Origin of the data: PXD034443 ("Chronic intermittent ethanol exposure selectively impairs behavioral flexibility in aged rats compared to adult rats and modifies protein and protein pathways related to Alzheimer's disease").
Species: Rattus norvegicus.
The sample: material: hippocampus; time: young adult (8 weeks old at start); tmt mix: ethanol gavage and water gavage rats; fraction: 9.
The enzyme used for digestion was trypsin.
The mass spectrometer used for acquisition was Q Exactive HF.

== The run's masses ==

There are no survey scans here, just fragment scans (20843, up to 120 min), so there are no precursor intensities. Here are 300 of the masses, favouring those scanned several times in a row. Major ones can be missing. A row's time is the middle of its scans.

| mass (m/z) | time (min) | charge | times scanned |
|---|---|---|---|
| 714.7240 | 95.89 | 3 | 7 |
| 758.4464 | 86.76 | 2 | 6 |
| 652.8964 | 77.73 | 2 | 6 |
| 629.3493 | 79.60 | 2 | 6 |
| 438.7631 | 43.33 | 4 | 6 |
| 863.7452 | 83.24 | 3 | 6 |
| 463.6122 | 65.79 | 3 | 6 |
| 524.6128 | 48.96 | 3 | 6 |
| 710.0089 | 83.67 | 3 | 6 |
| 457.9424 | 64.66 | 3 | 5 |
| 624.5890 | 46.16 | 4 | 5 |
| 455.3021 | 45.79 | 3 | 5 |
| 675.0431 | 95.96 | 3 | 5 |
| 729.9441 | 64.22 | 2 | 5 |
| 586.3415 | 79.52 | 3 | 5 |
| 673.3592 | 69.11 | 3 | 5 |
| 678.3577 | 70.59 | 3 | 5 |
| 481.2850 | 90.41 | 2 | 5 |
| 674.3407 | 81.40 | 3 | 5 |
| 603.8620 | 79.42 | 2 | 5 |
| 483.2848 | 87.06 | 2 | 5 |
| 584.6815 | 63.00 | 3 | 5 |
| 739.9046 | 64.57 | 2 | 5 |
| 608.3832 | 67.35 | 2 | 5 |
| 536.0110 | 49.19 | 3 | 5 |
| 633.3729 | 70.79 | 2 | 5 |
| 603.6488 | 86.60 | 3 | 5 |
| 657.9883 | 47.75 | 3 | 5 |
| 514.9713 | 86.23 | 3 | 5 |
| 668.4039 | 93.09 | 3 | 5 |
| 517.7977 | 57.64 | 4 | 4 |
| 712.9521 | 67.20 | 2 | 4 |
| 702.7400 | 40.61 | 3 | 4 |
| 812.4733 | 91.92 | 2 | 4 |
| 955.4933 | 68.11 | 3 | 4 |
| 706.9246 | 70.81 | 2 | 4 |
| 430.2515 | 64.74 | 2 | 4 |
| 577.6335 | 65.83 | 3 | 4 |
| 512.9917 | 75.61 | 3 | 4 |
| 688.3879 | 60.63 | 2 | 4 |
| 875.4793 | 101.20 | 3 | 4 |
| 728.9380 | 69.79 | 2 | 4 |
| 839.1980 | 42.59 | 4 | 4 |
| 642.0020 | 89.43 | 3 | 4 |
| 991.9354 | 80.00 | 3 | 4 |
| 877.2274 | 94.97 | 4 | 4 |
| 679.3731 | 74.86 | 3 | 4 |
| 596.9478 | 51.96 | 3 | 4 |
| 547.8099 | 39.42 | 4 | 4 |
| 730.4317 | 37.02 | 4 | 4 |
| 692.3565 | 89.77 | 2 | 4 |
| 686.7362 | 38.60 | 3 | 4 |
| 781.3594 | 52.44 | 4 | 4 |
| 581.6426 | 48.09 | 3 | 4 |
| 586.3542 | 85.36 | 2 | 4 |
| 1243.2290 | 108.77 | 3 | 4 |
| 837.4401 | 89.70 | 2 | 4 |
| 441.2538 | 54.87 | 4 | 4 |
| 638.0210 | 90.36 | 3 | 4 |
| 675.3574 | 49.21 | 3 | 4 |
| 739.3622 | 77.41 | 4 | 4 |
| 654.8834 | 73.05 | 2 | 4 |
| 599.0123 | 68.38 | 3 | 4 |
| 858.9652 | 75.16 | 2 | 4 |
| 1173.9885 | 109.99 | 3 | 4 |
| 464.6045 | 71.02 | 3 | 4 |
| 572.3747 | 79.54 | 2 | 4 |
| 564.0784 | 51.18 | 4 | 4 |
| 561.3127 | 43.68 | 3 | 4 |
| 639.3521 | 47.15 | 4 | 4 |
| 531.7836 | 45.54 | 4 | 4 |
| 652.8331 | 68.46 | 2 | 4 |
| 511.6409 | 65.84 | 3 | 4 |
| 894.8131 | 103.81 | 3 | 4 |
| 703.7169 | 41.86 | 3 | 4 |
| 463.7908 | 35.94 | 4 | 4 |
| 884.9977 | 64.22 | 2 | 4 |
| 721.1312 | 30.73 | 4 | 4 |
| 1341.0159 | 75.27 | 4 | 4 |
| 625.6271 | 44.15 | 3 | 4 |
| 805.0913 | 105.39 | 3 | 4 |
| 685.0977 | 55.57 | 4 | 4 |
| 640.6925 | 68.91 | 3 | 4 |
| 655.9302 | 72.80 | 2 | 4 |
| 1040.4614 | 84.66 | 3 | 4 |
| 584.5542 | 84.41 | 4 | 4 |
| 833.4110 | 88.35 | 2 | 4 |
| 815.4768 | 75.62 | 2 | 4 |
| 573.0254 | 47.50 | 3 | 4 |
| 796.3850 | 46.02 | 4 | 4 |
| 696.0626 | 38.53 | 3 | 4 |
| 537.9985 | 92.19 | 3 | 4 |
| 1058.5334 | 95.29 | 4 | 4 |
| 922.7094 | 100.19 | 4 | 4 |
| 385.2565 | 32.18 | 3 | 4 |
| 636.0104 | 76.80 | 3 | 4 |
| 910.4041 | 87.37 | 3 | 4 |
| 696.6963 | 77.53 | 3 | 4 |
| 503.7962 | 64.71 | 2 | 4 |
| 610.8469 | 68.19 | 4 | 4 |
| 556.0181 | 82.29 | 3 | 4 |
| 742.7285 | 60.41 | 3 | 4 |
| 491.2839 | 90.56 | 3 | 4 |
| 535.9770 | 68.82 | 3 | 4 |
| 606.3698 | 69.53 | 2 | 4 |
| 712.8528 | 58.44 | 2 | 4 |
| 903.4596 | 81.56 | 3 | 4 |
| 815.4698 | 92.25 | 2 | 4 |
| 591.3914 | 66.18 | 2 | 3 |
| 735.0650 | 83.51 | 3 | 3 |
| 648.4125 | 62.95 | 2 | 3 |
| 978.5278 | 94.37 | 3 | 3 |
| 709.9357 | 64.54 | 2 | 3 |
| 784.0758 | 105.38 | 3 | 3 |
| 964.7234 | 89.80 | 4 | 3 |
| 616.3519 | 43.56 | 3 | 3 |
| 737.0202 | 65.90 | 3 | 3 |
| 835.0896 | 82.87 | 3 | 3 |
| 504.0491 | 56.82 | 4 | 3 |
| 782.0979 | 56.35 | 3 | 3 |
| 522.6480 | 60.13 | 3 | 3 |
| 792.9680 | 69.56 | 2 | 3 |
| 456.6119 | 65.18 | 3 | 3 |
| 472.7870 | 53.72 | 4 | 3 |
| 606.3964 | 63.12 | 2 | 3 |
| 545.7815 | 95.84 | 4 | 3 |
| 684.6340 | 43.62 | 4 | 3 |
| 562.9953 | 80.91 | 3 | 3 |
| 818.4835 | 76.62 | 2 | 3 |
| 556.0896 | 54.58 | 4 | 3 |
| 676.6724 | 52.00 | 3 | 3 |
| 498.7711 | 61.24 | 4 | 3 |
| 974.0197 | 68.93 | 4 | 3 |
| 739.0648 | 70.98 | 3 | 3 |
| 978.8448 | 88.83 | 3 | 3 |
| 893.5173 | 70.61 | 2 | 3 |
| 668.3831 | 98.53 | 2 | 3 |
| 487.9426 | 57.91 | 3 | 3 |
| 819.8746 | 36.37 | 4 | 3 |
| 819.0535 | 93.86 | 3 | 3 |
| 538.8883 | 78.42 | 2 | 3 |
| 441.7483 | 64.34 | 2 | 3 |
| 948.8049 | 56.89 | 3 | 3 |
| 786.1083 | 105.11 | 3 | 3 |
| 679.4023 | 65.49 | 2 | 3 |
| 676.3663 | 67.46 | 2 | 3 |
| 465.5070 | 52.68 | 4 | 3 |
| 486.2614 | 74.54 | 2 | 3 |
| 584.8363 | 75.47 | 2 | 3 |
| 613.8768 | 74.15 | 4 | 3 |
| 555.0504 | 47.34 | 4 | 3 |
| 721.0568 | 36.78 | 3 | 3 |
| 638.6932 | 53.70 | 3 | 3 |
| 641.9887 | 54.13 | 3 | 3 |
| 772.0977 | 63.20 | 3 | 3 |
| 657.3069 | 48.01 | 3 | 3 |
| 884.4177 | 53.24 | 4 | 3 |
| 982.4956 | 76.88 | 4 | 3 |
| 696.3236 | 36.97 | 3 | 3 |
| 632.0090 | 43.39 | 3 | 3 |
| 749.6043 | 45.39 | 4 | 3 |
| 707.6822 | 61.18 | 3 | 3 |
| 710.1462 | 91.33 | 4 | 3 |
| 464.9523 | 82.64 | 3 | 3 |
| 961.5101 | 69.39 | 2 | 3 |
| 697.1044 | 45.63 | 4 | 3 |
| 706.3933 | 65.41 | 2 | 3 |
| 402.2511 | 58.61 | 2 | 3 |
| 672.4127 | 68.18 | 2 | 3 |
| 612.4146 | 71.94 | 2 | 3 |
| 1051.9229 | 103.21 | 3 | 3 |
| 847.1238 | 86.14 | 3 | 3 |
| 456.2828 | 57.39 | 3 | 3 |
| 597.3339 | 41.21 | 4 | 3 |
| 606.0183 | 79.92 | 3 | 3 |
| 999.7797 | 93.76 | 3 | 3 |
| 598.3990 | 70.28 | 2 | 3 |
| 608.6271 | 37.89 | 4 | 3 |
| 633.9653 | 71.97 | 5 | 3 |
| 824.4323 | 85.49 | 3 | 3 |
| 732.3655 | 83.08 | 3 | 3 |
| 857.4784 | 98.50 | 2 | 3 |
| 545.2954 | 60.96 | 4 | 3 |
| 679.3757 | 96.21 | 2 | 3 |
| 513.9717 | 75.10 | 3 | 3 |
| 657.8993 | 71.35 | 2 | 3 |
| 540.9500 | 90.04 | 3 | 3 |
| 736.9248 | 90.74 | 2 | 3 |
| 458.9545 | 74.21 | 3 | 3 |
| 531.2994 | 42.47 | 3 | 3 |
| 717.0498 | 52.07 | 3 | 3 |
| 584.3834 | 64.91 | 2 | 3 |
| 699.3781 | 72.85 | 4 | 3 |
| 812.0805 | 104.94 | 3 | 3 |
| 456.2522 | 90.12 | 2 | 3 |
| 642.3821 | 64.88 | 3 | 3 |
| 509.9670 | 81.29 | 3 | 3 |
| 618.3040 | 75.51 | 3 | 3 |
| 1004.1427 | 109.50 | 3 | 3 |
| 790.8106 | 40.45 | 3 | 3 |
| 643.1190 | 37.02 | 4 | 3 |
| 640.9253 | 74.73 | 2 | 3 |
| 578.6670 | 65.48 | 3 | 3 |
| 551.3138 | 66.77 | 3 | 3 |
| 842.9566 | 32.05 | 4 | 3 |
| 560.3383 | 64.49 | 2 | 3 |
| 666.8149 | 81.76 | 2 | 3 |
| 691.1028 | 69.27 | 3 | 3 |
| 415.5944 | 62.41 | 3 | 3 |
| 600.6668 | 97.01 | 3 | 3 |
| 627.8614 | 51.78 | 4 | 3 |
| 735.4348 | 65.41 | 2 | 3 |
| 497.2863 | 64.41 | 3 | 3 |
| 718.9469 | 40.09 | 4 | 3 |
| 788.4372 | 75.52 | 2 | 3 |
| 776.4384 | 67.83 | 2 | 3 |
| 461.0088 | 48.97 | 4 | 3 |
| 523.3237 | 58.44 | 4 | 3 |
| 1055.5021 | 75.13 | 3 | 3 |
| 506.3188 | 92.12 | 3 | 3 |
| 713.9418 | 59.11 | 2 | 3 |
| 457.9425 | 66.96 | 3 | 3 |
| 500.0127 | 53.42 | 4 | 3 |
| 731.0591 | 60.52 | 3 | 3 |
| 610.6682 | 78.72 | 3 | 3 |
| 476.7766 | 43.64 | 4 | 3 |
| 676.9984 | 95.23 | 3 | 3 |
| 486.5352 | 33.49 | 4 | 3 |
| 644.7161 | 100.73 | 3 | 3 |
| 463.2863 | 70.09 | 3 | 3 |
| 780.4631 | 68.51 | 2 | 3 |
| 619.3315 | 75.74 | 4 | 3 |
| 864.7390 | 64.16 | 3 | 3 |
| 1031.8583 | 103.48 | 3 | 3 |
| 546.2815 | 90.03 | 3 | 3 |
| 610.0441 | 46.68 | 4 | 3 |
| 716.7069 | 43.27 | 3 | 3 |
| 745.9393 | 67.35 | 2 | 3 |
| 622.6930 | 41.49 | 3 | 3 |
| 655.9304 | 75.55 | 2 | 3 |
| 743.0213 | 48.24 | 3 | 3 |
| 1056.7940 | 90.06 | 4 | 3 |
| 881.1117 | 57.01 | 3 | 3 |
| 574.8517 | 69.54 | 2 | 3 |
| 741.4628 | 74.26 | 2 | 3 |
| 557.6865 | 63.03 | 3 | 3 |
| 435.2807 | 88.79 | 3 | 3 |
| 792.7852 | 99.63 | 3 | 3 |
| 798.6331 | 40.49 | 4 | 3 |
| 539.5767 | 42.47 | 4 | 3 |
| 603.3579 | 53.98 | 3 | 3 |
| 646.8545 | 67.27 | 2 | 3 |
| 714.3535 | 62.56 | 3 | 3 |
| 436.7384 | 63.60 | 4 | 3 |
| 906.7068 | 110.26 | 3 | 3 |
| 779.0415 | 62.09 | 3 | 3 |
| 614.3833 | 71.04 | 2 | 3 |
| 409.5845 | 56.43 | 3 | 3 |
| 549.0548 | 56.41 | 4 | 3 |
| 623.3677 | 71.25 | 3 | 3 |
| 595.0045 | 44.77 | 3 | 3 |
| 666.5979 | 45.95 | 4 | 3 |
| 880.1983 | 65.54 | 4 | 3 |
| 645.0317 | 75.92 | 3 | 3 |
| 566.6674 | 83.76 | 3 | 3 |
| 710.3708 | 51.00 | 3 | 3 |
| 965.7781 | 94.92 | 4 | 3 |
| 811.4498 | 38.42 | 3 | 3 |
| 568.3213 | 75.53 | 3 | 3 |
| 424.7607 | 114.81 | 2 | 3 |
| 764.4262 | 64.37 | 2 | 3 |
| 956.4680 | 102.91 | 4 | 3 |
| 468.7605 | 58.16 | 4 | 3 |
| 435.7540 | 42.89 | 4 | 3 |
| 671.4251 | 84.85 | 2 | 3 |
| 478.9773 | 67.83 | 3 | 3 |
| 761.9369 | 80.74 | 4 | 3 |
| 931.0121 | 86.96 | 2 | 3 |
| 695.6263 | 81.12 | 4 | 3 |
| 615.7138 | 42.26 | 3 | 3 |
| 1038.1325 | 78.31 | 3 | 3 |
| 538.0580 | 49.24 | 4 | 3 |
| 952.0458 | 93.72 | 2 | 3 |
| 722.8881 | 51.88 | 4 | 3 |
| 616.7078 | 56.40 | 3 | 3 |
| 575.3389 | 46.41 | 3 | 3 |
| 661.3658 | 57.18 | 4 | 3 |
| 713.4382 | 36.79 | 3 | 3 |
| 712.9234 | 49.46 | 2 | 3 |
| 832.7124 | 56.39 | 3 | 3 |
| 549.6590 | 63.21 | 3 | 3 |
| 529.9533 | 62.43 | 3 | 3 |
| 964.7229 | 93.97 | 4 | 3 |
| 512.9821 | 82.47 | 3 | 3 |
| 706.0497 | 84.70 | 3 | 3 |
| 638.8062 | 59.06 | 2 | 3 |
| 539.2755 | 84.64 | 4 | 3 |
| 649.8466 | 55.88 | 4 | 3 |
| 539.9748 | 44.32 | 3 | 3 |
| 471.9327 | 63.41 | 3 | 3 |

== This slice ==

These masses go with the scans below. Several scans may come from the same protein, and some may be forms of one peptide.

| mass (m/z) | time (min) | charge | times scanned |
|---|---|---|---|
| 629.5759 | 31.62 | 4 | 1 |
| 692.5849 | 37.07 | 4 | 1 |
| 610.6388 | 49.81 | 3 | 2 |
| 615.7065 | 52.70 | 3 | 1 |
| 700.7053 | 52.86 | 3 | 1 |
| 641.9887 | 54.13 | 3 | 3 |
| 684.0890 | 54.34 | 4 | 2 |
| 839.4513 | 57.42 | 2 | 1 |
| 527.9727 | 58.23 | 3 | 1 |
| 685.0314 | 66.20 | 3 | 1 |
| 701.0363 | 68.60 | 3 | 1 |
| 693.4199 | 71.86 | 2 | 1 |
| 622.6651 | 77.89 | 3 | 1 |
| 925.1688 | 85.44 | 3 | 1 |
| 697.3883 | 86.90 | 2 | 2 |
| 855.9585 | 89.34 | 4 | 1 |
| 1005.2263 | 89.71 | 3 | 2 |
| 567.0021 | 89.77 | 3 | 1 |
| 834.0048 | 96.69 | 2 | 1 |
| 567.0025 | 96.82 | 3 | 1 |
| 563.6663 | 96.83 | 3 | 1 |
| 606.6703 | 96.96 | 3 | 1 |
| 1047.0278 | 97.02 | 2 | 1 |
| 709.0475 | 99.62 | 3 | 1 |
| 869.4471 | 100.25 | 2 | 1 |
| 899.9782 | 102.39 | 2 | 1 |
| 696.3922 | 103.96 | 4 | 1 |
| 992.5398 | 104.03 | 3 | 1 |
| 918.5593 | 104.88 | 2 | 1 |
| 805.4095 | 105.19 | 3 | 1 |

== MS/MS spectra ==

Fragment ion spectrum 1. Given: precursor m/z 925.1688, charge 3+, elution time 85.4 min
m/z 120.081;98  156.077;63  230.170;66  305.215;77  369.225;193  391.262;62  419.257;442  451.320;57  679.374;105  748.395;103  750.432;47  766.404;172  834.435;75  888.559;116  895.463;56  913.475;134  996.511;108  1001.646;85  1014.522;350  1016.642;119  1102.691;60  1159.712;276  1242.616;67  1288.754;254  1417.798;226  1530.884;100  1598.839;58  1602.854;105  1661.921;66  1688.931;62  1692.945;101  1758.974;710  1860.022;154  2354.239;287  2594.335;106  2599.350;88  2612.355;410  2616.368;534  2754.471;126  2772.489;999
Peak labels: 120.081 = immonium F, 305.215 = cleaved tag, 369.225 = y(3), 391.262 = a(1), 419.257 = b(1), 679.374 = b(3), 748.395 = b(4)-18, 766.404 = b(4), 888.559 = y(5), 895.463 = b(5)-18, 913.475 = b(5), 996.511 = b(6)-18, 1001.646 = y(6), 1014.522 = b(6), 1102.691 = y(7), 1159.712 = y(8), 1242.616 = b(8), 1288.754 = y(9), 1417.798 = y(10), 1530.884 = y(11), 1661.921 = y(12), 1758.974 = y(13), 1860.022 = y(14), 2354.239 = y(18), 2772.489 = prec
Proposed sequence: [+304.2071]-NPYSFTPMLEEGTLSK[+304.2071]PPR at M+1 - 99%
From: Pyridine nucleotide-disulfide oxidoreductase domain-containing protein 2 (Pyroxd2, Q68FT3)

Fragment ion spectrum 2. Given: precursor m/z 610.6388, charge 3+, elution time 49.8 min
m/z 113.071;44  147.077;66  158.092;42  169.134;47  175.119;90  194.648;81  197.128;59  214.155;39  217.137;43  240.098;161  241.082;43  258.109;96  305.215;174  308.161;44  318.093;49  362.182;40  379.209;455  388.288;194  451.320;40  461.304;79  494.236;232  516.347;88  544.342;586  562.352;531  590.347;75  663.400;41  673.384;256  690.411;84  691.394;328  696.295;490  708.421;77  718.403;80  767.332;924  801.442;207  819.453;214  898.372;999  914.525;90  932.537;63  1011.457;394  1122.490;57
Peak labels: 158.092 = y(1)-17, 175.119 = y(1), 240.098 = int(EQ-18), 258.109 = int(EQ), 305.215 = cleaved tag, 318.093 = int(SDD), 362.182 = y(3)-17, 379.209 = y(3), 494.236 = y(4), 544.342 = b(2)-18, 562.352 = b(2), 663.400 = a(3), 673.384 = b(3)-18, 690.411 = int(K[+304.2071]EQ), 691.394 = b(3), 696.295 = y(6), 767.332 = y(7), 801.442 = b(4)-18, 819.453 = b(4), 898.372 = y(8), 914.525 = b(5)-18, 932.537 = b(5), 1011.457 = y(9), 1122.490 = y(10)-17
Proposed sequence: EK[+304.2071]EQLMASDDFGR - 99%
From: Spectrin alpha chain, non-erythrocytic 1 (Sptan1, P16086)

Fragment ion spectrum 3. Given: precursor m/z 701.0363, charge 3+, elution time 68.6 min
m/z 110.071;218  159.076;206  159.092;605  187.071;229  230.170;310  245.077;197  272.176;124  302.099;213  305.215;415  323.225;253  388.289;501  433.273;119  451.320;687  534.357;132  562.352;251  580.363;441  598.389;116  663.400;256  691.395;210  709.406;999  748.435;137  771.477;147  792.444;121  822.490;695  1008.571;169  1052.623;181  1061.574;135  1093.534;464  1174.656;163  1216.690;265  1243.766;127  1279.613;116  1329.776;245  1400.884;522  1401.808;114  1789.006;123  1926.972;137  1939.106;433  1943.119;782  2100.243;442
Peak labels: 159.076 = a(2), 159.092 = immonium W, 187.071 = b(2), 245.077 = int(DE), 302.099 = b(3), 305.215 = cleaved tag, 451.320 = y(1), 534.357 = int(TK[+304.2071]), 562.352 = y(2)-18, 580.363 = y(2), 663.400 = int(ETK[+304.2071]), 691.395 = y(3)-18, 709.406 = y(3), 748.435 = int(K[+304.2071]EW), 792.444 = int(ETK[+304.2071]E), 822.490 = y(4), 1008.571 = y(5), 1093.534 = b(7), 1279.613 = b(8)
Proposed sequence: DADETK[+304.2071]EWIEEK[+304.2071] - 99%
From: Spectrin alpha chain, non-erythrocytic 1 (Sptan1, P16086)

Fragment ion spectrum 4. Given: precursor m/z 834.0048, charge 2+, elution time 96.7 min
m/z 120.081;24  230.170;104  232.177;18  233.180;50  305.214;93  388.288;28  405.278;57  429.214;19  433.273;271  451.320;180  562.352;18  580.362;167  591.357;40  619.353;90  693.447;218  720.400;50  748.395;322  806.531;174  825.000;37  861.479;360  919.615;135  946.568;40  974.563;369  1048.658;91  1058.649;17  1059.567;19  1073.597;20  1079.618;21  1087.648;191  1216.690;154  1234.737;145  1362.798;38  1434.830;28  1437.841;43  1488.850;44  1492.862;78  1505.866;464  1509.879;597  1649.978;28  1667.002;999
Peak labels: 305.214 = cleaved tag, 405.278 = a(1), 429.214 = int(WEL), 433.273 = b(1), 451.320 = y(1), 562.352 = y(2)-18, 580.362 = y(2), 591.357 = a(2), 619.353 = b(2), 693.447 = y(3), 720.400 = a(3), 748.395 = b(3), 806.531 = y(4), 825.000 = prec-18^2+, 861.479 = b(4), 919.615 = y(5), 946.568 = a(5), 974.563 = b(5), 1048.658 = y(6), 1087.648 = b(6), 1216.690 = b(7), 1234.737 = y(7), 1667.002 = prec
Proposed sequence: [+304.2071]-QWELLLEK[+304.2071] - 99%
From: Spectrin alpha chain, non-erythrocytic 1 (Sptan1, P16086)

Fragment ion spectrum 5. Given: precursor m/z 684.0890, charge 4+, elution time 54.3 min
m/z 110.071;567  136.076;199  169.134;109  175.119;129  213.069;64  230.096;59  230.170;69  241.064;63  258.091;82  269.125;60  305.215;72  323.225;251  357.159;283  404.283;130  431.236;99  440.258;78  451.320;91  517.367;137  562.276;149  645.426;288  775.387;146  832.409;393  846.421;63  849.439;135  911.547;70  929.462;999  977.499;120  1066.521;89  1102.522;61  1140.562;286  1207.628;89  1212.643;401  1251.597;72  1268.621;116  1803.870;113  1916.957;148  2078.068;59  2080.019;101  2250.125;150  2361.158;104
Peak labels: 110.071 = immonium H, 136.076 = immonium Y, 175.119 = y(1), 269.125 = int(PGGG), 305.215 = cleaved tag, 431.236 = y(5), 562.276 = y(6), 775.387 = y(9), 832.409 = y(10), 929.462 = y(11), 1066.521 = y(12), 1251.597 = b(23)^2+
Proposed sequence: [+304.2071]-C[+57.0215]PVQGLYLC[+57.0215]GSGAHPGGGVMGAAGR - 90%
From: Pyridine nucleotide-disulfide oxidoreductase domain-containing protein 2 (Pyroxd2, Q68FT3)

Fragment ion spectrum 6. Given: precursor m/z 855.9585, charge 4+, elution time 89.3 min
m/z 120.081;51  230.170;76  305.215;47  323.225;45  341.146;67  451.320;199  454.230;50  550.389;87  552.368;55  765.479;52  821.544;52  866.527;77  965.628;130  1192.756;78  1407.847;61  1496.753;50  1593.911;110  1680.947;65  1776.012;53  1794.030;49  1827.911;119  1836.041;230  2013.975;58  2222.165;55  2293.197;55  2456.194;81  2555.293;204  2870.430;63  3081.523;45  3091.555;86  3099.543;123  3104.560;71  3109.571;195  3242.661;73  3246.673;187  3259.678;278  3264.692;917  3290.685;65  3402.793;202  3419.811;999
Peak labels: no assignments
Proposed sequence: unidentified

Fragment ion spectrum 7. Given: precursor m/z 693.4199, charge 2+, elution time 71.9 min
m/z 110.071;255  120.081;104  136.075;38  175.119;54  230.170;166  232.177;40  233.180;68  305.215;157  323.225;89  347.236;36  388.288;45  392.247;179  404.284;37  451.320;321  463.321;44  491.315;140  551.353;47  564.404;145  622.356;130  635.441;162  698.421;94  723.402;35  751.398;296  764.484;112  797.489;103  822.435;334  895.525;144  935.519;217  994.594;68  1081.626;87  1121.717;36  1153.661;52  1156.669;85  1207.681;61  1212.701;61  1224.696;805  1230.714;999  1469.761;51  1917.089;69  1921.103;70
Peak labels: 305.215 = cleaved tag, 392.247 = b(1), 451.320 = y(1), 463.321 = a(2), 491.315 = b(2), 564.404 = y(2), 622.356 = b(3), 635.441 = y(3), 723.402 = a(4), 751.398 = b(4), 764.484 = y(4), 822.435 = b(5), 895.525 = y(5), 935.519 = b(6), 994.594 = y(6)
Proposed sequence: [+304.2071]-SVMEALK[+304.2071] - 99%
From: Ribosome-recycling factor, mitochondrial (Mrrf, Q5RKI9)

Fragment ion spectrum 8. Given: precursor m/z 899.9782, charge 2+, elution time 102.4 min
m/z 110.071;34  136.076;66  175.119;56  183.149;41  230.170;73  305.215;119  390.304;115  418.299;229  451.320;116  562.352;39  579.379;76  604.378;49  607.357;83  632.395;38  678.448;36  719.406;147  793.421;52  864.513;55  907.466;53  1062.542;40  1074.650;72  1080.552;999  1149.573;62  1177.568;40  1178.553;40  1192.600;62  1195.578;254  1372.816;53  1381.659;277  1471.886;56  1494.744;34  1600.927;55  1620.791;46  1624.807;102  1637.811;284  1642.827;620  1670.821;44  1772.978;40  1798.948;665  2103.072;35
Peak labels: 136.076 = immonium Y, 175.119 = y(1), 305.215 = cleaved tag, 390.304 = a(1), 418.299 = b(1), 604.378 = b(2), 607.357 = y(5), 719.406 = b(3), 793.421 = y(7), 907.466 = b(5), 1062.542 = y(10)-18, 1080.552 = y(10), 1177.568 = y(11)-18, 1178.553 = y(11)-17, 1192.600 = b(8), 1195.578 = y(11), 1381.659 = y(12), 1798.948 = prec
Proposed sequence: [+304.2071]-IWN[+0.9840]GMVGELVYGR - 99%
From: Glutamate receptor 3 (Gria3, P19492)

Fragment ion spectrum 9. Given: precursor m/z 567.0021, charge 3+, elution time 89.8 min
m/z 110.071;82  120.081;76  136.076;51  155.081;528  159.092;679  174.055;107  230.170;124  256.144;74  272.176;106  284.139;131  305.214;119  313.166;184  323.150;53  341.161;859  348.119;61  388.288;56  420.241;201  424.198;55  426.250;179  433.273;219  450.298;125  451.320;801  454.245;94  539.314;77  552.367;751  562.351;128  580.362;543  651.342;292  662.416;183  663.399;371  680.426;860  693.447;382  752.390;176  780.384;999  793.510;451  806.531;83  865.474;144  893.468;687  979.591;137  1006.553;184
Compared with scan 4, this peptide measures about 31.99 Da heavier. Recurring here: that scan's b(1), y(1), y(2), y(3) and y(4). Shifted by that mass: that scan's b(2) to 651.342, b(3) to 780.384, b(4) to 893.468, b(5) to 1006.553.
Peak labels: 159.092 = immonium W, 305.214 = cleaved tag, 348.119 = int(W[+31.9898]E), 433.273 = b(1), 451.320 = y(1), 562.351 = y(2)-18, 580.362 = y(2), 651.342 = b(2), 693.447 = y(3), 752.390 = a(3), 780.384 = b(3), 806.531 = y(4), 865.474 = a(4), 893.468 = b(4), 1006.553 = b(5)
Proposed sequence: [+304.2071]-QW[+31.9898]ELLLEK[+304.2071] - 90%
From: Spectrin alpha chain, non-erythrocytic 1 (Sptan1, P16086)

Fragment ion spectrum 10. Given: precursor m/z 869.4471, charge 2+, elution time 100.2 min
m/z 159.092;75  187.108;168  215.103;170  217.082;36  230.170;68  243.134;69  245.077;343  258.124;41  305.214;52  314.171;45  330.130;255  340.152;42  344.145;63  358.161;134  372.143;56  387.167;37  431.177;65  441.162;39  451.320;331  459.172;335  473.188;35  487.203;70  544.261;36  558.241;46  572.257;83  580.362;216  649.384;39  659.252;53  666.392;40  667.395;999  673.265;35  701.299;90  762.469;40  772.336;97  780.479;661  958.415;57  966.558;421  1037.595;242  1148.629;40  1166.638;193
Peak labels: 159.092 = immonium W, 187.108 = a(2), 215.103 = b(2), 217.082 = int(SE), 243.134 = int(EI), 245.077 = int(DE), 258.124 = int(AW), 305.214 = cleaved tag, 314.171 = int(IEA), 330.130 = b(3), 340.152 = int(DEI-18), 344.145 = int(VDE), 358.161 = int(DEI), 387.167 = int(EAW), 431.177 = a(4), 441.162 = b(4)-18, 451.320 = y(1), 459.172 = b(4), 487.203 = int(DEIE), 544.261 = a(5), 572.257 = b(5), 580.362 = y(2), 649.384 = y(3)-18, 667.395 = y(3), 701.299 = b(6), 762.469 = y(4)-18, 772.336 = b(7), 780.479 = y(4), 958.415 = b(8), 966.558 = y(5), 1037.595 = y(6), 1148.629 = y(7)-18, 1166.638 = y(7)
Proposed sequence: DVDEIEAWISEK[+304.2071] - 99%
From: Spectrin alpha chain, non-erythrocytic 1 (Sptan1, P16086)

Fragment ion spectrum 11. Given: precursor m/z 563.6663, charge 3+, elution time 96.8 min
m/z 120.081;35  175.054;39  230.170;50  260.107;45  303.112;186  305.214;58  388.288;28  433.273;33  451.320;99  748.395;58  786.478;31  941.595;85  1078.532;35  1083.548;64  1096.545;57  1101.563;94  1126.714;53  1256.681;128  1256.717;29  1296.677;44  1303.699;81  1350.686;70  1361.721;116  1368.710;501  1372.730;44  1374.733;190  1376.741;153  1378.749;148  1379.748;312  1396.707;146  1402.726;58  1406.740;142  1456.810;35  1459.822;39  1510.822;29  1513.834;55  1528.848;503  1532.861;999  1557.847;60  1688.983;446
Peak labels: no assignments
Proposed sequence: no peptide assigned

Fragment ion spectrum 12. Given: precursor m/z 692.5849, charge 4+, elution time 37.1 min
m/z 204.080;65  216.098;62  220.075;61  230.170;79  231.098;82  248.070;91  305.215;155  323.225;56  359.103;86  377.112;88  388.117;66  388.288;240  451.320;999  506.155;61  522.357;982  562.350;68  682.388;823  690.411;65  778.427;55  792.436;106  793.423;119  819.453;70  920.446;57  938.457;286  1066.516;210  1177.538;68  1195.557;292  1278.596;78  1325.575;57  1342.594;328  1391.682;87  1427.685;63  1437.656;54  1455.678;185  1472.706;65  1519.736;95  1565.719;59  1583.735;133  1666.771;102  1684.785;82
Peak labels: 216.098 = int(SQ), 220.075 = a(2), 231.098 = int(TE), 248.070 = b(2), 305.215 = cleaved tag, 359.103 = b(3)-18, 377.112 = b(3), 451.320 = y(1), 506.155 = b(4), 522.357 = y(2), 562.350 = int(EK[+304.2071]), 682.388 = y(3), 690.411 = int(EK[+304.2071]Q), 778.427 = int(SEEK[+304.2071]), 792.436 = y(4)-18, 793.423 = y(4)-17, 819.453 = int(EEK[+304.2071]Q), 920.446 = b(5)-18, 938.457 = b(5), 1066.516 = b(6), 1177.538 = b(7)-18, 1195.557 = b(7), 1278.596 = b(8)-64, 1325.575 = b(8)-17, 1342.594 = b(8), 1391.682 = b(9)-64, 1427.685 = a(9), 1437.656 = b(9)-18, 1455.678 = b(9), 1519.736 = b(10)-64, 1565.719 = b(10)-18, 1583.735 = b(10), 1666.771 = b(11)-18, 1684.785 = b(11)
Proposed sequence: C[+57.0215]SEEK[+304.2071]QEM[+15.9949]LQTEGSQC[+57.0215]AK[+304.2071] - 99%
From: V-type proton ATPase subunit H (Atp6v1h, A0A8I5ZWI2)

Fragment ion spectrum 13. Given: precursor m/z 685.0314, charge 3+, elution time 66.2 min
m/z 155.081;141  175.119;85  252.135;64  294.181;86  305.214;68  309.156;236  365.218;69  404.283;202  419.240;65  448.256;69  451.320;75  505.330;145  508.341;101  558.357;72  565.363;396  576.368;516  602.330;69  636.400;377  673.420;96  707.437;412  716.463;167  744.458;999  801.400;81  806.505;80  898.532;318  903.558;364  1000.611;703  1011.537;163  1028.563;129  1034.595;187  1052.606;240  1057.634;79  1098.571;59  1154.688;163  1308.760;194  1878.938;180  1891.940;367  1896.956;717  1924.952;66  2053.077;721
Peak labels: 175.119 = y(1), 305.214 = cleaved tag, 419.240 = y(3), 801.400 = y(7)-17, 1011.537 = y(9)-17, 1028.563 = y(9), 1098.571 = y(10)-17, 1878.938 = b(15), 2053.077 = prec
Proposed sequence: [+304.2071]-SWSTATSPLGGERPFR - 60%
From: LIM and calponin homology domains 1 (Limch1, A0A8I6ASI2), if the peptide is right

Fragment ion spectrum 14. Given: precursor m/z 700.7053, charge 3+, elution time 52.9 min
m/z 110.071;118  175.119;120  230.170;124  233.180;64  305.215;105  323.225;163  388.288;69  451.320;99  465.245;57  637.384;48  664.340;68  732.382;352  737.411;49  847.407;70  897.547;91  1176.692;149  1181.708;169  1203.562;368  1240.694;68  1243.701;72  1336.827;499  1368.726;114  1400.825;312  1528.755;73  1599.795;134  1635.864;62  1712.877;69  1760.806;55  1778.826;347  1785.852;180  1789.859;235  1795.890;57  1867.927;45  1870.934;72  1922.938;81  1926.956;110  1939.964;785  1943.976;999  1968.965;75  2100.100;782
Peak labels: 175.119 = y(1), 305.215 = cleaved tag, 465.245 = b(1), 732.382 = y(6), 847.407 = y(7), 897.547 = b(2), 1203.562 = y(10), 1368.726 = b(6), 1528.755 = b(7), 1599.795 = b(8), 1635.864 = y(11), 1712.877 = b(9), 2100.100 = prec
Proposed sequence: [+304.2071]-C[+57.0215]K[+304.2071]PC[+57.0215]VDC[+57.0215]ALVNR - 99%
From: RCG52183 (Tnfrsf19, A0A9K3Y7S7)

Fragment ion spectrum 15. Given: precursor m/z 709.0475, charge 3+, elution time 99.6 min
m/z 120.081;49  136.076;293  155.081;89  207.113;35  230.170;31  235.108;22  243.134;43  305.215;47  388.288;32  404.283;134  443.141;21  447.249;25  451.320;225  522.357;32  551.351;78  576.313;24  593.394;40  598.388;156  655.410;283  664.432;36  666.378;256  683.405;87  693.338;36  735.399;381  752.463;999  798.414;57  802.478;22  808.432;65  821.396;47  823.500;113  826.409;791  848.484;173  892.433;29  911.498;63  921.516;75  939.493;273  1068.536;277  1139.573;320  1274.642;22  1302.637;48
Peak labels: 120.081 = immonium F, 136.076 = immonium Y, 155.081 = int(PG), 207.113 = int(AY-28), 235.108 = int(AY), 243.134 = int(IE), 305.215 = cleaved tag, 404.283 = b(1), 451.320 = y(1), 551.351 = b(2), 598.388 = y(2), 655.410 = y(3), 666.378 = b(3), 752.463 = y(4), 798.414 = a(4), 823.500 = y(5), 826.409 = b(4), 911.498 = a(5), 939.493 = b(5), 1068.536 = b(6), 1139.573 = b(7), 1274.642 = a(8), 1302.637 = b(8)
Proposed sequence: [+304.2071]-VFDC[+57.0215]IEAYAPGFK[+304.2071] - 99%
From: Pyridine nucleotide-disulfide oxidoreductase domain-containing protein 2 (Pyroxd2, Q68FT3)

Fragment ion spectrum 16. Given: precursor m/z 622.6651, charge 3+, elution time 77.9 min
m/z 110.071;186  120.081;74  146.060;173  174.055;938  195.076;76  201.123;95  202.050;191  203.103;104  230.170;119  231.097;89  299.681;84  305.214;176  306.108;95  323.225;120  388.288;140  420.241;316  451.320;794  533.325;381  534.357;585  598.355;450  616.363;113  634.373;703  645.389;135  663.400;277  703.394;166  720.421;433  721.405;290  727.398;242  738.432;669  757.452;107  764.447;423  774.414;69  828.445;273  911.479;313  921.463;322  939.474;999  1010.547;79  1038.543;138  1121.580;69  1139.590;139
Peak labels: 201.123 = int(VT), 203.103 = int(TE-28), 231.097 = int(TE), 299.681 = y(2)^2+, 305.214 = cleaved tag, 306.108 = int(SW[+31.9898]), 420.241 = b(1), 451.320 = y(1), 533.325 = b(2), 534.357 = y(2)-64, 598.355 = y(2), 616.363 = b(3)-18, 634.373 = b(3), 663.400 = y(3)-64, 703.394 = b(4)-18, 721.405 = b(4), 727.398 = y(3), 764.447 = y(4)-64, 828.445 = y(4), 911.479 = a(5), 921.463 = b(5)-18, 939.474 = b(5), 1010.547 = a(6), 1038.543 = b(6), 1121.580 = b(7)-18, 1139.590 = b(7)
Proposed sequence: [+304.2071]-DLTSW[+31.9898]VTEM[+15.9949]K[+304.2071] - 90%
From: Spectrin alpha chain, non-erythrocytic 1 (Sptan1, P16086)

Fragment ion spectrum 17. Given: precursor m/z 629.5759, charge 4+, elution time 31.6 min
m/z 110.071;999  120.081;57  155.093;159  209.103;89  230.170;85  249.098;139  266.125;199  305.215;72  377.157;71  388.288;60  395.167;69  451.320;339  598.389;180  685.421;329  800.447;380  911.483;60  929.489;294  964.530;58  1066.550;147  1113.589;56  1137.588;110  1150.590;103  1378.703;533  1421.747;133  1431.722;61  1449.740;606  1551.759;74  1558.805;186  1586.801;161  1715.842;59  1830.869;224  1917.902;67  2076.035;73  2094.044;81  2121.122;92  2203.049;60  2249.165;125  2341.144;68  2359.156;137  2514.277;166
Peak labels: 110.071 = immonium H, 120.081 = immonium F, 209.103 = int(AH), 249.098 = b(2)-17, 266.125 = b(2), 305.215 = cleaved tag, 377.157 = b(3)-18, 395.167 = b(3), 451.320 = y(1), 598.389 = y(2), 685.421 = y(3), 800.447 = y(4), 911.483 = y(5)-18, 929.489 = y(5), 964.530 = b(5), 1066.550 = y(6), 1137.588 = y(7), 1150.590 = b(7), 1378.703 = b(9), 1421.747 = a(10), 1431.722 = b(10)-18, 1449.740 = b(10), 1551.759 = y(11), 1558.805 = a(11), 1586.801 = b(11), 1715.842 = b(12), 1830.869 = b(13), 1917.902 = b(14), 2121.122 = y(13)
Proposed sequence: HQEHK[+304.2071]GEIDAHEDSFK[+304.2071] - 99%
From: Spectrin alpha chain, non-erythrocytic 1 (Sptan1, P16086)

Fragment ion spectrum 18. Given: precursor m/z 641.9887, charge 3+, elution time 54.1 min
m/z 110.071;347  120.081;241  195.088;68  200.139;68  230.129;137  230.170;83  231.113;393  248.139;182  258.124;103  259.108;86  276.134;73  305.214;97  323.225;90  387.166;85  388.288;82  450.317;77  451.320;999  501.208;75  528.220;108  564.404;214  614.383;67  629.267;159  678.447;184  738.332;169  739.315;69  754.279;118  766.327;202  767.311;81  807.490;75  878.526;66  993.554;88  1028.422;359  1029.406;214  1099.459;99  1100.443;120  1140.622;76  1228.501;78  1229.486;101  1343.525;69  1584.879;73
Peak labels: 110.071 = immonium H, 120.081 = immonium F, 195.088 = int(GH), 248.139 = a(2), 258.124 = b(2)-18, 259.108 = b(2)-17, 276.134 = b(2), 305.214 = cleaved tag, 387.166 = b(3)-17, 451.320 = y(1), 501.208 = b(4)-18, 564.404 = y(2), 629.267 = b(6)-18, 678.447 = y(3), 766.327 = b(7)-18, 767.311 = b(7)-17, 807.490 = y(4), 878.526 = y(5), 993.554 = y(6), 1028.422 = b(9)-18, 1029.406 = b(9)-17, 1099.459 = b(10)-18, 1100.443 = b(10)-17, 1140.622 = y(7), 1228.501 = b(11)-18, 1229.486 = b(11)-17, 1343.525 = b(12)-17
Proposed sequence: QFQDAGHFDAENIK[+304.2071] - 99%
From: Spectrin alpha chain, non-erythrocytic 1 (Sptan1, P16086)

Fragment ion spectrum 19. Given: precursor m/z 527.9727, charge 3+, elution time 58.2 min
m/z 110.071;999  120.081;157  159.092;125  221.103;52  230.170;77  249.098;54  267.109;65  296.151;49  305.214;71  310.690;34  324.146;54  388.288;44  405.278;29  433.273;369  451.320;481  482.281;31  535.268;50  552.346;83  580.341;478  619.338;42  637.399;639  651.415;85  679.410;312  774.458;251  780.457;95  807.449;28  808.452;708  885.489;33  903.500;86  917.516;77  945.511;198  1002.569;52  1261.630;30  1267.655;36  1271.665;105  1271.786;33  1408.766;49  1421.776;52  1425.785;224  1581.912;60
Peak labels: 110.071 = immonium H, 120.081 = immonium F, 159.092 = immonium W, 249.098 = int(EH-18), 267.109 = int(EH), 296.151 = int(HW-28), 305.214 = cleaved tag, 310.690 = y(2)-17^2+, 324.146 = int(HW), 405.278 = a(1), 433.273 = b(1), 451.320 = y(1), 552.346 = a(2), 580.341 = b(2), 637.399 = y(2), 651.415 = a(3), 679.410 = b(3), 774.458 = y(3), 780.457 = a(4), 808.452 = b(4), 885.489 = y(4)-18, 903.500 = y(4), 917.516 = a(5), 945.511 = b(5), 1002.569 = y(5), 1581.912 = prec
Proposed sequence: [+304.2071]-QFVEHWK[+304.2071] - 99%
From: Spectrin alpha chain, non-erythrocytic 1 (Sptan1, P16086)

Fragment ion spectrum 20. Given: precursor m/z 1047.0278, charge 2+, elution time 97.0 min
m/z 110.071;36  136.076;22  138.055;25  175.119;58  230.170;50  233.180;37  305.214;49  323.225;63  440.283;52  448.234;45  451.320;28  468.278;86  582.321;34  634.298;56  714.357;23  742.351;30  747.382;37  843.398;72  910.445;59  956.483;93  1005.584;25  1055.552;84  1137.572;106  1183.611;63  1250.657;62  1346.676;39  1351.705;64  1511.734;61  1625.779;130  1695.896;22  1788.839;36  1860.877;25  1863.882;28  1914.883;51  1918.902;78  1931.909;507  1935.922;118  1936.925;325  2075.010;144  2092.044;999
Peak labels: 136.076 = immonium Y, 175.119 = y(1), 305.214 = cleaved tag, 440.283 = a(1), 448.234 = y(3), 468.278 = b(1), 582.321 = b(2), 634.298 = y(5), 714.357 = a(3), 742.351 = b(3), 747.382 = y(6), 843.398 = b(4), 910.445 = y(7), 956.483 = b(5), 1055.552 = b(6), 1137.572 = y(9), 1183.611 = b(7), 1250.657 = y(10), 1346.676 = b(8), 1351.705 = y(11), 1511.734 = y(12), 1625.779 = y(13)
Proposed sequence: [+304.2071]-YNC[+57.0215]TIVQYIGELC[+57.0215]R - 99%
From: Arachidonate--CoA ligase (Slc27a4, A6JTS4)

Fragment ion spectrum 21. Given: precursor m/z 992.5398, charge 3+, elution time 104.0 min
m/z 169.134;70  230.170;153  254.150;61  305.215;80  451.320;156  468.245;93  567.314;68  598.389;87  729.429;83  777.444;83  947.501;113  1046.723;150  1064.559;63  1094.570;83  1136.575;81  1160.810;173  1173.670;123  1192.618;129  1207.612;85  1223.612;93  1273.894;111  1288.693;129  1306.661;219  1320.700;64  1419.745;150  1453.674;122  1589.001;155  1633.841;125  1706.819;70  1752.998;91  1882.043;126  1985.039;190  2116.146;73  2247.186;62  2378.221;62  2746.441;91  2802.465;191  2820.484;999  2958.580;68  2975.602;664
Peak labels: 305.215 = cleaved tag, 451.320 = y(1), 598.389 = y(2), 729.429 = y(3), 777.444 = b(5), 947.501 = y(5), 1094.570 = y(6), 1136.575 = b(8), 1207.612 = b(9), 1223.612 = y(7), 1320.700 = b(10), 1752.998 = b(11), 1882.043 = b(12), 2116.146 = b(14), 2247.186 = b(15), 2378.221 = b(16), 2975.602 = prec
Proposed sequence: [+304.2071]-NTTGVTEEALK[+304.2071]EFSMMFK[+304.2071] - 99%
From: Spectrin alpha chain, non-erythrocytic 1 (Sptan1, P16086)

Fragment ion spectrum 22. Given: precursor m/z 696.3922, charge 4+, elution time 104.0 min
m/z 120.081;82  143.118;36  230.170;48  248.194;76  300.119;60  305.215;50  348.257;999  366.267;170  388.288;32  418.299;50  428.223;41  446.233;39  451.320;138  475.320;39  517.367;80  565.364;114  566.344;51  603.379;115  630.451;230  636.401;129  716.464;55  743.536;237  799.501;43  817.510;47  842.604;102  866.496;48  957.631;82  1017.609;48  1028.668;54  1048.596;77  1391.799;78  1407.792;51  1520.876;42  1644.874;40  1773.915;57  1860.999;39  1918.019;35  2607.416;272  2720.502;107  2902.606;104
Peak labels: 120.081 = immonium F, 300.119 = int(PSD), 305.215 = cleaved tag, 418.299 = b(1), 451.320 = y(1), 517.367 = b(2), 565.364 = y(2), 630.451 = b(3), 636.401 = y(3), 743.536 = b(4), 842.604 = b(5), 957.631 = b(6), 1028.668 = b(7), 1048.596 = y(7)
Proposed sequence: [+304.2071]-IVLLVDASQQTDFPSDIANK[+304.2071] - 99%
From: SECIS binding protein 2-like (Secisbp2l, D4A7V0)

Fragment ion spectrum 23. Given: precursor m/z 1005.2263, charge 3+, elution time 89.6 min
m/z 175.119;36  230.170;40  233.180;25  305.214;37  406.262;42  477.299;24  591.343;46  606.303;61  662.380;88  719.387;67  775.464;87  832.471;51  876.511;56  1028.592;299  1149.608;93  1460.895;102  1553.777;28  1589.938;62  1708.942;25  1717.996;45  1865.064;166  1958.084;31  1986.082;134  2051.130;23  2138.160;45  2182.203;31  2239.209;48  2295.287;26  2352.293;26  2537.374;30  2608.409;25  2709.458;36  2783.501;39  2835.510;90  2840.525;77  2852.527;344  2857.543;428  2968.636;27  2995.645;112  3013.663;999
Peak labels: 175.119 = y(1), 305.214 = cleaved tag, 406.262 = b(1), 477.299 = b(2), 591.343 = b(3), 606.303 = y(5), 662.380 = b(4), 719.387 = y(6), 775.464 = b(5), 832.471 = y(7), 876.511 = b(6), 1028.592 = y(9), 1149.608 = b(9), 1460.895 = y(10), 1553.777 = b(12), 1589.938 = y(11), 1717.996 = y(12), 1865.064 = y(13), 1958.084 = a(13), 1986.082 = b(13), 2051.130 = y(15), 2138.160 = y(16), 2182.203 = b(15), 2239.209 = y(17), 2295.287 = b(16), 2352.293 = y(18), 2537.374 = y(20), 2608.409 = y(21), 2709.458 = b(20)-17, 3013.663 = prec
Proposed sequence: [+304.2071]-TANALTSADFQEK[+304.2071]PVIIASC[+57.0215]LR - 99%
From: ATP-binding cassette, subfamily A (ABC1), member 8a (Abca8a, D3ZCF8)

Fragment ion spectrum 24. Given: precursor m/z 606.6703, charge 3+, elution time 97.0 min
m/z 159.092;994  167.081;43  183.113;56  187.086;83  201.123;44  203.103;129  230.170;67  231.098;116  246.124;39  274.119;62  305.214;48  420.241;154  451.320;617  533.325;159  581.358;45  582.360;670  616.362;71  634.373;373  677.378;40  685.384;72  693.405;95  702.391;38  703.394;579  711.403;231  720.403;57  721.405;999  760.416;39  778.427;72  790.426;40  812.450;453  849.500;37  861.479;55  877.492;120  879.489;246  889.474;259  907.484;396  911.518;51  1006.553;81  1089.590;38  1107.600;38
Relative to scan 16, this peptide measures about 47.98 Da lighter. Recurring here: scan 16's b(1), b(2), b(3), b(4) and y(1).
Peak labels: 159.092 = immonium W, 183.113 = int(VT-18), 201.123 = int(VT), 203.103 = int(TE-28), 231.098 = int(TE), 246.124 = int(SW-28), 274.119 = int(SW), 305.214 = cleaved tag, 420.241 = b(1), 451.320 = y(1), 533.325 = b(2), 582.360 = y(2), 616.362 = b(3)-18, 634.373 = b(3), 703.394 = b(4)-18, 711.403 = y(3), 721.405 = b(4), 812.450 = y(4), 879.489 = a(5), 889.474 = b(5)-18, 907.484 = b(5), 911.518 = y(5), 1006.553 = b(6), 1089.590 = b(7)-18, 1107.600 = b(7)
Proposed sequence: [+304.2071]-DLTSWVTEMK[+304.2071] - 99%
From: Spectrin alpha chain, non-erythrocytic 1 (Sptan1, P16086)

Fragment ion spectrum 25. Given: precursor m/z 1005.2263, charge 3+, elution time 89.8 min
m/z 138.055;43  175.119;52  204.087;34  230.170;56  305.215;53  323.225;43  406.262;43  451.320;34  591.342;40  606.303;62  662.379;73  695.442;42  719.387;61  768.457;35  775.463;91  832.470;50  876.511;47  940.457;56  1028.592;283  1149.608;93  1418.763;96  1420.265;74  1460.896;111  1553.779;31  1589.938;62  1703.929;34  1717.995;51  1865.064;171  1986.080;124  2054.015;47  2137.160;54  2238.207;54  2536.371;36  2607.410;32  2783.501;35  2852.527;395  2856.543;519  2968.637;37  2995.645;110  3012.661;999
The same precursor as scan 23 and at about the same time. Shared peaks include scan 23's y(5), y(6), y(7), y(9), y(10), y(11), y(12) and y(13).
Peak labels: 175.119 = y(1), 305.215 = cleaved tag, 406.262 = b(1), 591.342 = b(3), 606.303 = y(5), 662.379 = b(4), 719.387 = y(6), 775.463 = b(5), 832.470 = y(7), 876.511 = b(6), 1028.592 = y(9), 1149.608 = b(9), 1460.896 = y(10), 1553.779 = b(12), 1589.938 = y(11), 1717.995 = y(12), 1865.064 = y(13), 1986.080 = b(13)
Proposed sequence: [+304.2071]-TANALTSADFQEK[+304.2071]PVIIASC[+57.0215]LR - 99%
From: ATP-binding cassette, subfamily A (ABC1), member 8a (Abca8a, D3ZCF8)

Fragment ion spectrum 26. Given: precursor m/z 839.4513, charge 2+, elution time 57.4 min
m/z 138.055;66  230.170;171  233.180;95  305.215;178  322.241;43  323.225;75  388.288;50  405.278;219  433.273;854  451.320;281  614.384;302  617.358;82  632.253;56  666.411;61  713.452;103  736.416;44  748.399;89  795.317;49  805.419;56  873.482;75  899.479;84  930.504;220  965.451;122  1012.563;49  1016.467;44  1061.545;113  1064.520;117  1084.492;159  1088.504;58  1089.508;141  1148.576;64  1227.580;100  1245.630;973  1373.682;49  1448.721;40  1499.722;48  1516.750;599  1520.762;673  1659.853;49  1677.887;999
Peak labels: 305.215 = cleaved tag, 405.278 = a(1), 433.273 = b(1), 451.320 = y(1), 614.384 = y(2), 617.358 = b(3), 632.253 = int(PSMGC[+57.0215]V), 713.452 = y(3), 748.399 = b(4), 805.419 = b(5), 873.482 = y(4), 930.504 = y(5), 965.451 = b(6), 1061.545 = y(6), 1064.520 = b(7), 1148.576 = y(7), 1227.580 = b(8), 1245.630 = y(8), 1677.887 = prec
Proposed sequence: [+304.2071]-QPSMGC[+57.0215]VYK[+304.2071] - 99%
From: Nicotinate phosphoribosyltransferase (Naprt, Q6XQN1)
Further peaks fit a co-eluting peptide: [+304.2071]-SVSSAYINTK[+304.2071], charge 2, m/z 839.49; its peaks: 666.411 = y(3), 736.416 = b(5), 899.479 = b(6), 1012.563 = b(7)

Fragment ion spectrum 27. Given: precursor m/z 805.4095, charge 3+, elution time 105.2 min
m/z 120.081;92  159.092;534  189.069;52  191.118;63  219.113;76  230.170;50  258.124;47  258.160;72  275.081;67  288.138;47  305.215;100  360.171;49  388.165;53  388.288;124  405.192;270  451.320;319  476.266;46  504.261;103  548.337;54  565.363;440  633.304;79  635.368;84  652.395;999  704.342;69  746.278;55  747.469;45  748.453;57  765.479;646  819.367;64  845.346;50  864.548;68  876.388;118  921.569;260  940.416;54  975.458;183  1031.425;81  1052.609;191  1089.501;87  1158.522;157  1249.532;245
Peak labels: 120.081 = immonium F, 159.092 = immonium W, 189.069 = int(MG), 191.118 = a(2), 219.113 = b(2), 258.124 = int(AW), 275.081 = int(NC[+57.0215]), 288.138 = int(MGV), 305.215 = cleaved tag, 388.165 = int(NC[+57.0215]I), 405.192 = b(3), 451.320 = y(1), 476.266 = a(4), 504.261 = b(4), 548.337 = y(2)-17, 565.363 = y(2), 633.304 = b(5), 635.368 = y(3)-17, 652.395 = y(3), 704.342 = b(6), 747.469 = y(4)-18, 748.453 = y(4)-17, 765.479 = y(4), 819.367 = b(7), 864.548 = y(5), 876.388 = b(8), 921.569 = y(6), 975.458 = b(9), 1052.609 = y(7), 1089.501 = b(10), 1249.532 = b(11)
Proposed sequence: FAWVEADGVNC[+57.0215]IMGVLSNK[+304.2071] - 99%
From: V-type proton ATPase subunit H (Atp6v1h, A0A8I5ZWI2)

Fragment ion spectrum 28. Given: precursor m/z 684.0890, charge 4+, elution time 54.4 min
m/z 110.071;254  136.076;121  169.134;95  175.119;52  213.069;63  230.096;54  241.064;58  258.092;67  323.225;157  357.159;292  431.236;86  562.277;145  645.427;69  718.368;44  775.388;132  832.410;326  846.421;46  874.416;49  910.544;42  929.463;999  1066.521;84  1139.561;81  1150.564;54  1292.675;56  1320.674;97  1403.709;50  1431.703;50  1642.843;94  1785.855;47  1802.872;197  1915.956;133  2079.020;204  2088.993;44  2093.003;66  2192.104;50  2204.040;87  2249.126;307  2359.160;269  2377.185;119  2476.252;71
Same precursor as scan 5 and at about the same time. Shared peaks include scan 5's y(1), y(5), y(6), y(9), y(10), y(11) and y(12).
Peak labels: 110.071 = immonium H, 136.076 = immonium Y, 175.119 = y(1), 431.236 = y(5), 562.277 = y(6), 718.368 = y(8), 775.388 = y(9), 832.410 = y(10), 929.463 = y(11), 1066.521 = y(12)
Proposed sequence: [+304.2071]-C[+57.0215]PVQGLYLC[+57.0215]GSGAHPGGGVMGAAGR - 90%
From: Pyridine nucleotide-disulfide oxidoreductase domain-containing protein 2 (Pyroxd2, Q68FT3)

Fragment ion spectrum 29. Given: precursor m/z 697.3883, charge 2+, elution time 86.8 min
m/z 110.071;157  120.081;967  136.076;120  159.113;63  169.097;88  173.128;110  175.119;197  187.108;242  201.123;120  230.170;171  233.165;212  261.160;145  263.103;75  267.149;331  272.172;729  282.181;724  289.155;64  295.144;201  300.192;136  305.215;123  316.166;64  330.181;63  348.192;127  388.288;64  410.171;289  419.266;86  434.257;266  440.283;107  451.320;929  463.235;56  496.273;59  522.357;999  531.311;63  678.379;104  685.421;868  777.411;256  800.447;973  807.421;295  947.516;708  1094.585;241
Peak labels: 120.081 = immonium F, 136.076 = immonium Y, 159.113 = a(2), 169.097 = b(2)-18, 173.128 = int(SI-28), 187.108 = b(2), 201.123 = int(SI), 233.165 = int(IF-28), 261.160 = int(IF), 263.103 = int(FD), 267.149 = int(FF-28), 282.181 = b(3)-18, 295.144 = int(FF), 300.192 = b(3), 305.215 = cleaved tag, 330.181 = int(SIF-18), 348.192 = int(SIF), 410.171 = int(FFD), 451.320 = y(1), 522.357 = y(2), 685.421 = y(3), 800.447 = y(4), 947.516 = y(5), 1094.585 = y(6)
Proposed sequence: VSIFFDYAK[+304.2071] - 99%
From: V-type proton ATPase subunit H (Atp6v1h, A0A8I5ZWI2)

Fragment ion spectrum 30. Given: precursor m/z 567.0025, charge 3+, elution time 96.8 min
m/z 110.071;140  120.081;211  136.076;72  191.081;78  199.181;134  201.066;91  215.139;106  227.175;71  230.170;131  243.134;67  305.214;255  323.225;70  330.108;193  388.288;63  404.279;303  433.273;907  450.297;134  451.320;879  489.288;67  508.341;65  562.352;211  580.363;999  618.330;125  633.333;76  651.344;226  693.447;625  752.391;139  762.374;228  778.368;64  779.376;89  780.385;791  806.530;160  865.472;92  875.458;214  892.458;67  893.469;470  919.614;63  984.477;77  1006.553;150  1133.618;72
Same precursor as scan 9, but 7 min later. Shared peaks include that scan's b(2), b(3), b(4), b(5), y(1), y(2), y(3) and y(4).
Peak labels: 199.181 = int(LL-28), 215.139 = int(EL-28), 227.175 = int(LL), 243.134 = int(EL), 305.214 = cleaved tag, 433.273 = b(1), 451.320 = y(1), 562.352 = y(2)-18, 580.363 = y(2), 633.333 = b(2)-18, 651.344 = b(2), 693.447 = y(3), 752.391 = a(3), 762.374 = b(3)-18, 780.385 = b(3), 806.530 = y(4), 865.472 = a(4), 875.458 = b(4)-18, 893.469 = b(4), 919.614 = y(5), 1006.553 = b(5)
Proposed sequence: [+304.2071]-QW[+31.9898]ELLLEK[+304.2071] - 90%
From: Spectrin alpha chain, non-erythrocytic 1 (Sptan1, P16086)

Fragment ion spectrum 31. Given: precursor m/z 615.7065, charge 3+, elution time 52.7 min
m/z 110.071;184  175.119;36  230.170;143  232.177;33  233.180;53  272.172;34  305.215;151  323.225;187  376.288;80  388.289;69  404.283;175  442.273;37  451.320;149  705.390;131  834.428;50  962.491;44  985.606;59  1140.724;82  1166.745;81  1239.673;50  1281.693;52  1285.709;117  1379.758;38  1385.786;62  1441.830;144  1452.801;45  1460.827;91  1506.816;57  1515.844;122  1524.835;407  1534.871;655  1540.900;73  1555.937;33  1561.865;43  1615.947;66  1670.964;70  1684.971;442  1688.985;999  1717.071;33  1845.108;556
Peak labels: 305.215 = cleaved tag, 376.288 = a(1), 404.283 = b(1), 451.320 = y(1), 705.390 = b(3), 834.428 = b(4), 962.491 = b(5), 1140.724 = y(4), 1441.830 = y(6), 1845.108 = prec
Proposed sequence: [+304.2071]-VWDEQK[+304.2071]K[+304.2071] - 90%
From: Pyridine nucleotide-disulfide oxidoreductase domain-containing protein 2 (Pyroxd2, Q68FT3)

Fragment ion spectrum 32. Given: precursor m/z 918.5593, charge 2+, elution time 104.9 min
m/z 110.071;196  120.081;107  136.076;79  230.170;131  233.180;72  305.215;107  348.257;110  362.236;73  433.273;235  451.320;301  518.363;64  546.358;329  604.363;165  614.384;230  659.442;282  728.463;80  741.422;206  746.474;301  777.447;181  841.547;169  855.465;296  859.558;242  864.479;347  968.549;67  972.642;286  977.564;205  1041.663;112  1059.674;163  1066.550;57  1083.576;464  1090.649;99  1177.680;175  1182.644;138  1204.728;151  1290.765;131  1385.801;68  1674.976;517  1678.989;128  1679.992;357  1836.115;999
Peak labels: 136.076 = immonium Y, 305.215 = cleaved tag, 362.236 = b(1), 433.273 = b(2), 451.320 = y(1), 518.363 = a(3), 546.358 = b(3), 614.384 = y(2), 659.442 = b(4), 728.463 = b(5)-18, 746.474 = b(5), 777.447 = y(3), 841.547 = b(6)-18, 859.558 = b(6), 864.479 = y(4), 972.642 = b(7), 977.564 = y(5), 1041.663 = b(8)-18, 1059.674 = b(8), 1090.649 = y(6), 1177.680 = y(7), 1204.728 = b(9)-18, 1290.765 = y(8), 1385.801 = b(10), 1836.115 = prec
Proposed sequence: [+304.2071]-GAILSLLSYYK[+304.2071] - 99%
From: Glutamate receptor 3 (Gria3, P19492)

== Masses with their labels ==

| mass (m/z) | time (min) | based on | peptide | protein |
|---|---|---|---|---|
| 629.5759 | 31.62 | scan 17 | HQEHK[+304.2071]GEIDAHEDSFK[+304.2071] | Sptan1 |
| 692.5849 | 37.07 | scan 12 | C[+57.0215]SEEK[+304.2071]QEM[+15.9949]LQTEGSQC[+57.0215]AK[+304.2071] | Atp6v1h |
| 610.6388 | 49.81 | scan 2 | EK[+304.2071]EQLMASDDFGR | Sptan1 |
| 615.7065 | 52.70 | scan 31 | [+304.2071]-VWDEQK[+304.2071]K[+304.2071] | Pyroxd2 |
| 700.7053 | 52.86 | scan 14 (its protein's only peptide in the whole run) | [+304.2071]-C[+57.0215]K[+304.2071]PC[+57.0215]VDC[+57.0215]ALVNR | Tnfrsf19 (rests on one peptide) |
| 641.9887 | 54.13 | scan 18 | QFQDAGHFDAENIK[+304.2071] | Sptan1 |
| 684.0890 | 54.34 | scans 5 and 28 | [+304.2071]-C[+57.0215]PVQGLYLC[+57.0215]GSGAHPGGGVMGAAGR | Pyroxd2 |
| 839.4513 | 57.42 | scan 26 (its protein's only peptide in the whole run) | [+304.2071]-QPSMGC[+57.0215]VYK[+304.2071] | Naprt (rests on one peptide) |
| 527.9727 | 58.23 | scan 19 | [+304.2071]-QFVEHWK[+304.2071] | Sptan1 |
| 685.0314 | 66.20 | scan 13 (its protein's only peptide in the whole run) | [+304.2071]-SWSTATSPLGGERPFR (uncertain) | Limch1, if the peptide is right (rests on one peptide) |
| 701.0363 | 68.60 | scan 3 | DADETK[+304.2071]EWIEEK[+304.2071] | Sptan1 |
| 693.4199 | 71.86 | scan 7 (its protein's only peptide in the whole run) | [+304.2071]-SVMEALK[+304.2071] | Mrrf (rests on one peptide) |
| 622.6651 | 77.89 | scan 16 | [+304.2071]-DLTSW[+31.9898]VTEM[+15.9949]K[+304.2071] | Sptan1 |
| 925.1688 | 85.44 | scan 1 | [+304.2071]-NPYSFTPMLEEGTLSK[+304.2071]PPR at M+1 | Pyroxd2 |
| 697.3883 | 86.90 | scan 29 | VSIFFDYAK[+304.2071] | Atp6v1h |
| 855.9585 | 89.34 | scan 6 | no label | - |
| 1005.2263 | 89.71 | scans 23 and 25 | [+304.2071]-TANALTSADFQEK[+304.2071]PVIIASC[+57.0215]LR | Abca8a |
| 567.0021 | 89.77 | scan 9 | [+304.2071]-QW[+31.9898]ELLLEK[+304.2071] | Sptan1 |
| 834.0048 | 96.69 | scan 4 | [+304.2071]-QWELLLEK[+304.2071] | Sptan1 |
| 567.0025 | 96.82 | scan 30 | [+304.2071]-QW[+31.9898]ELLLEK[+304.2071] | Sptan1 |
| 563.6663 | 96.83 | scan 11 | no label | - |
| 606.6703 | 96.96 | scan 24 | [+304.2071]-DLTSWVTEMK[+304.2071] | Sptan1 |
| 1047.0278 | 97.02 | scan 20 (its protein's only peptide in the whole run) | [+304.2071]-YNC[+57.0215]TIVQYIGELC[+57.0215]R | Slc27a4 (rests on one peptide) |
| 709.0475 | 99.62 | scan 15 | [+304.2071]-VFDC[+57.0215]IEAYAPGFK[+304.2071] | Pyroxd2 |
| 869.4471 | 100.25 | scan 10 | DVDEIEAWISEK[+304.2071] | Sptan1 |
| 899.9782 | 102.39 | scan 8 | [+304.2071]-IWN[+0.9840]GMVGELVYGR | Gria3 |
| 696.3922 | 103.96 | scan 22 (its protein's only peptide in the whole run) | [+304.2071]-IVLLVDASQQTDFPSDIANK[+304.2071] | Secisbp2l (rests on one peptide) |
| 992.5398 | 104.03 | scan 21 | [+304.2071]-NTTGVTEEALK[+304.2071]EFSMMFK[+304.2071] | Sptan1 |
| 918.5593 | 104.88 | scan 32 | [+304.2071]-GAILSLLSYYK[+304.2071] | Gria3 |
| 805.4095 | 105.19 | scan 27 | FAWVEADGVNC[+57.0215]IMGVLSNK[+304.2071] | Atp6v1h |

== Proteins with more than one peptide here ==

- Scans 1, 5, 15, 28 and 31: 4 peptides of Pyridine nucleotide-disulfide oxidoreductase domain-containing protein 2 (Pyroxd2, Q68FT3). These scans cover residues 115-133, 470-476, 483-495 and 544-568 of its 581 residues.
- Scans 2, 3, 4, 9, 10, 16, 17, 18, 19, 21, 24 and 30: 9 peptides of Spectrin alpha chain, non-erythrocytic 1 (Sptan1, P16086). These scans cover residues 130-137, 273-285, 372-381, 403-418, 743-756, 1241-1252, 1559-1570, 1847-1853 and 2316-2333 of its 2472 residues.
- Scans 8 and 32: 2 peptides of Glutamate receptor 3 (Gria3, P19492). These scans cover residues 141-151 and 483-495 of its 888 residues.
- Scans 12, 27 and 29: 3 peptides of V-type proton ATPase subunit H (Atp6v1h, A0A8I5ZWI2). These scans cover residues 58-75, 108-116 and 216-234 of its 491 residues.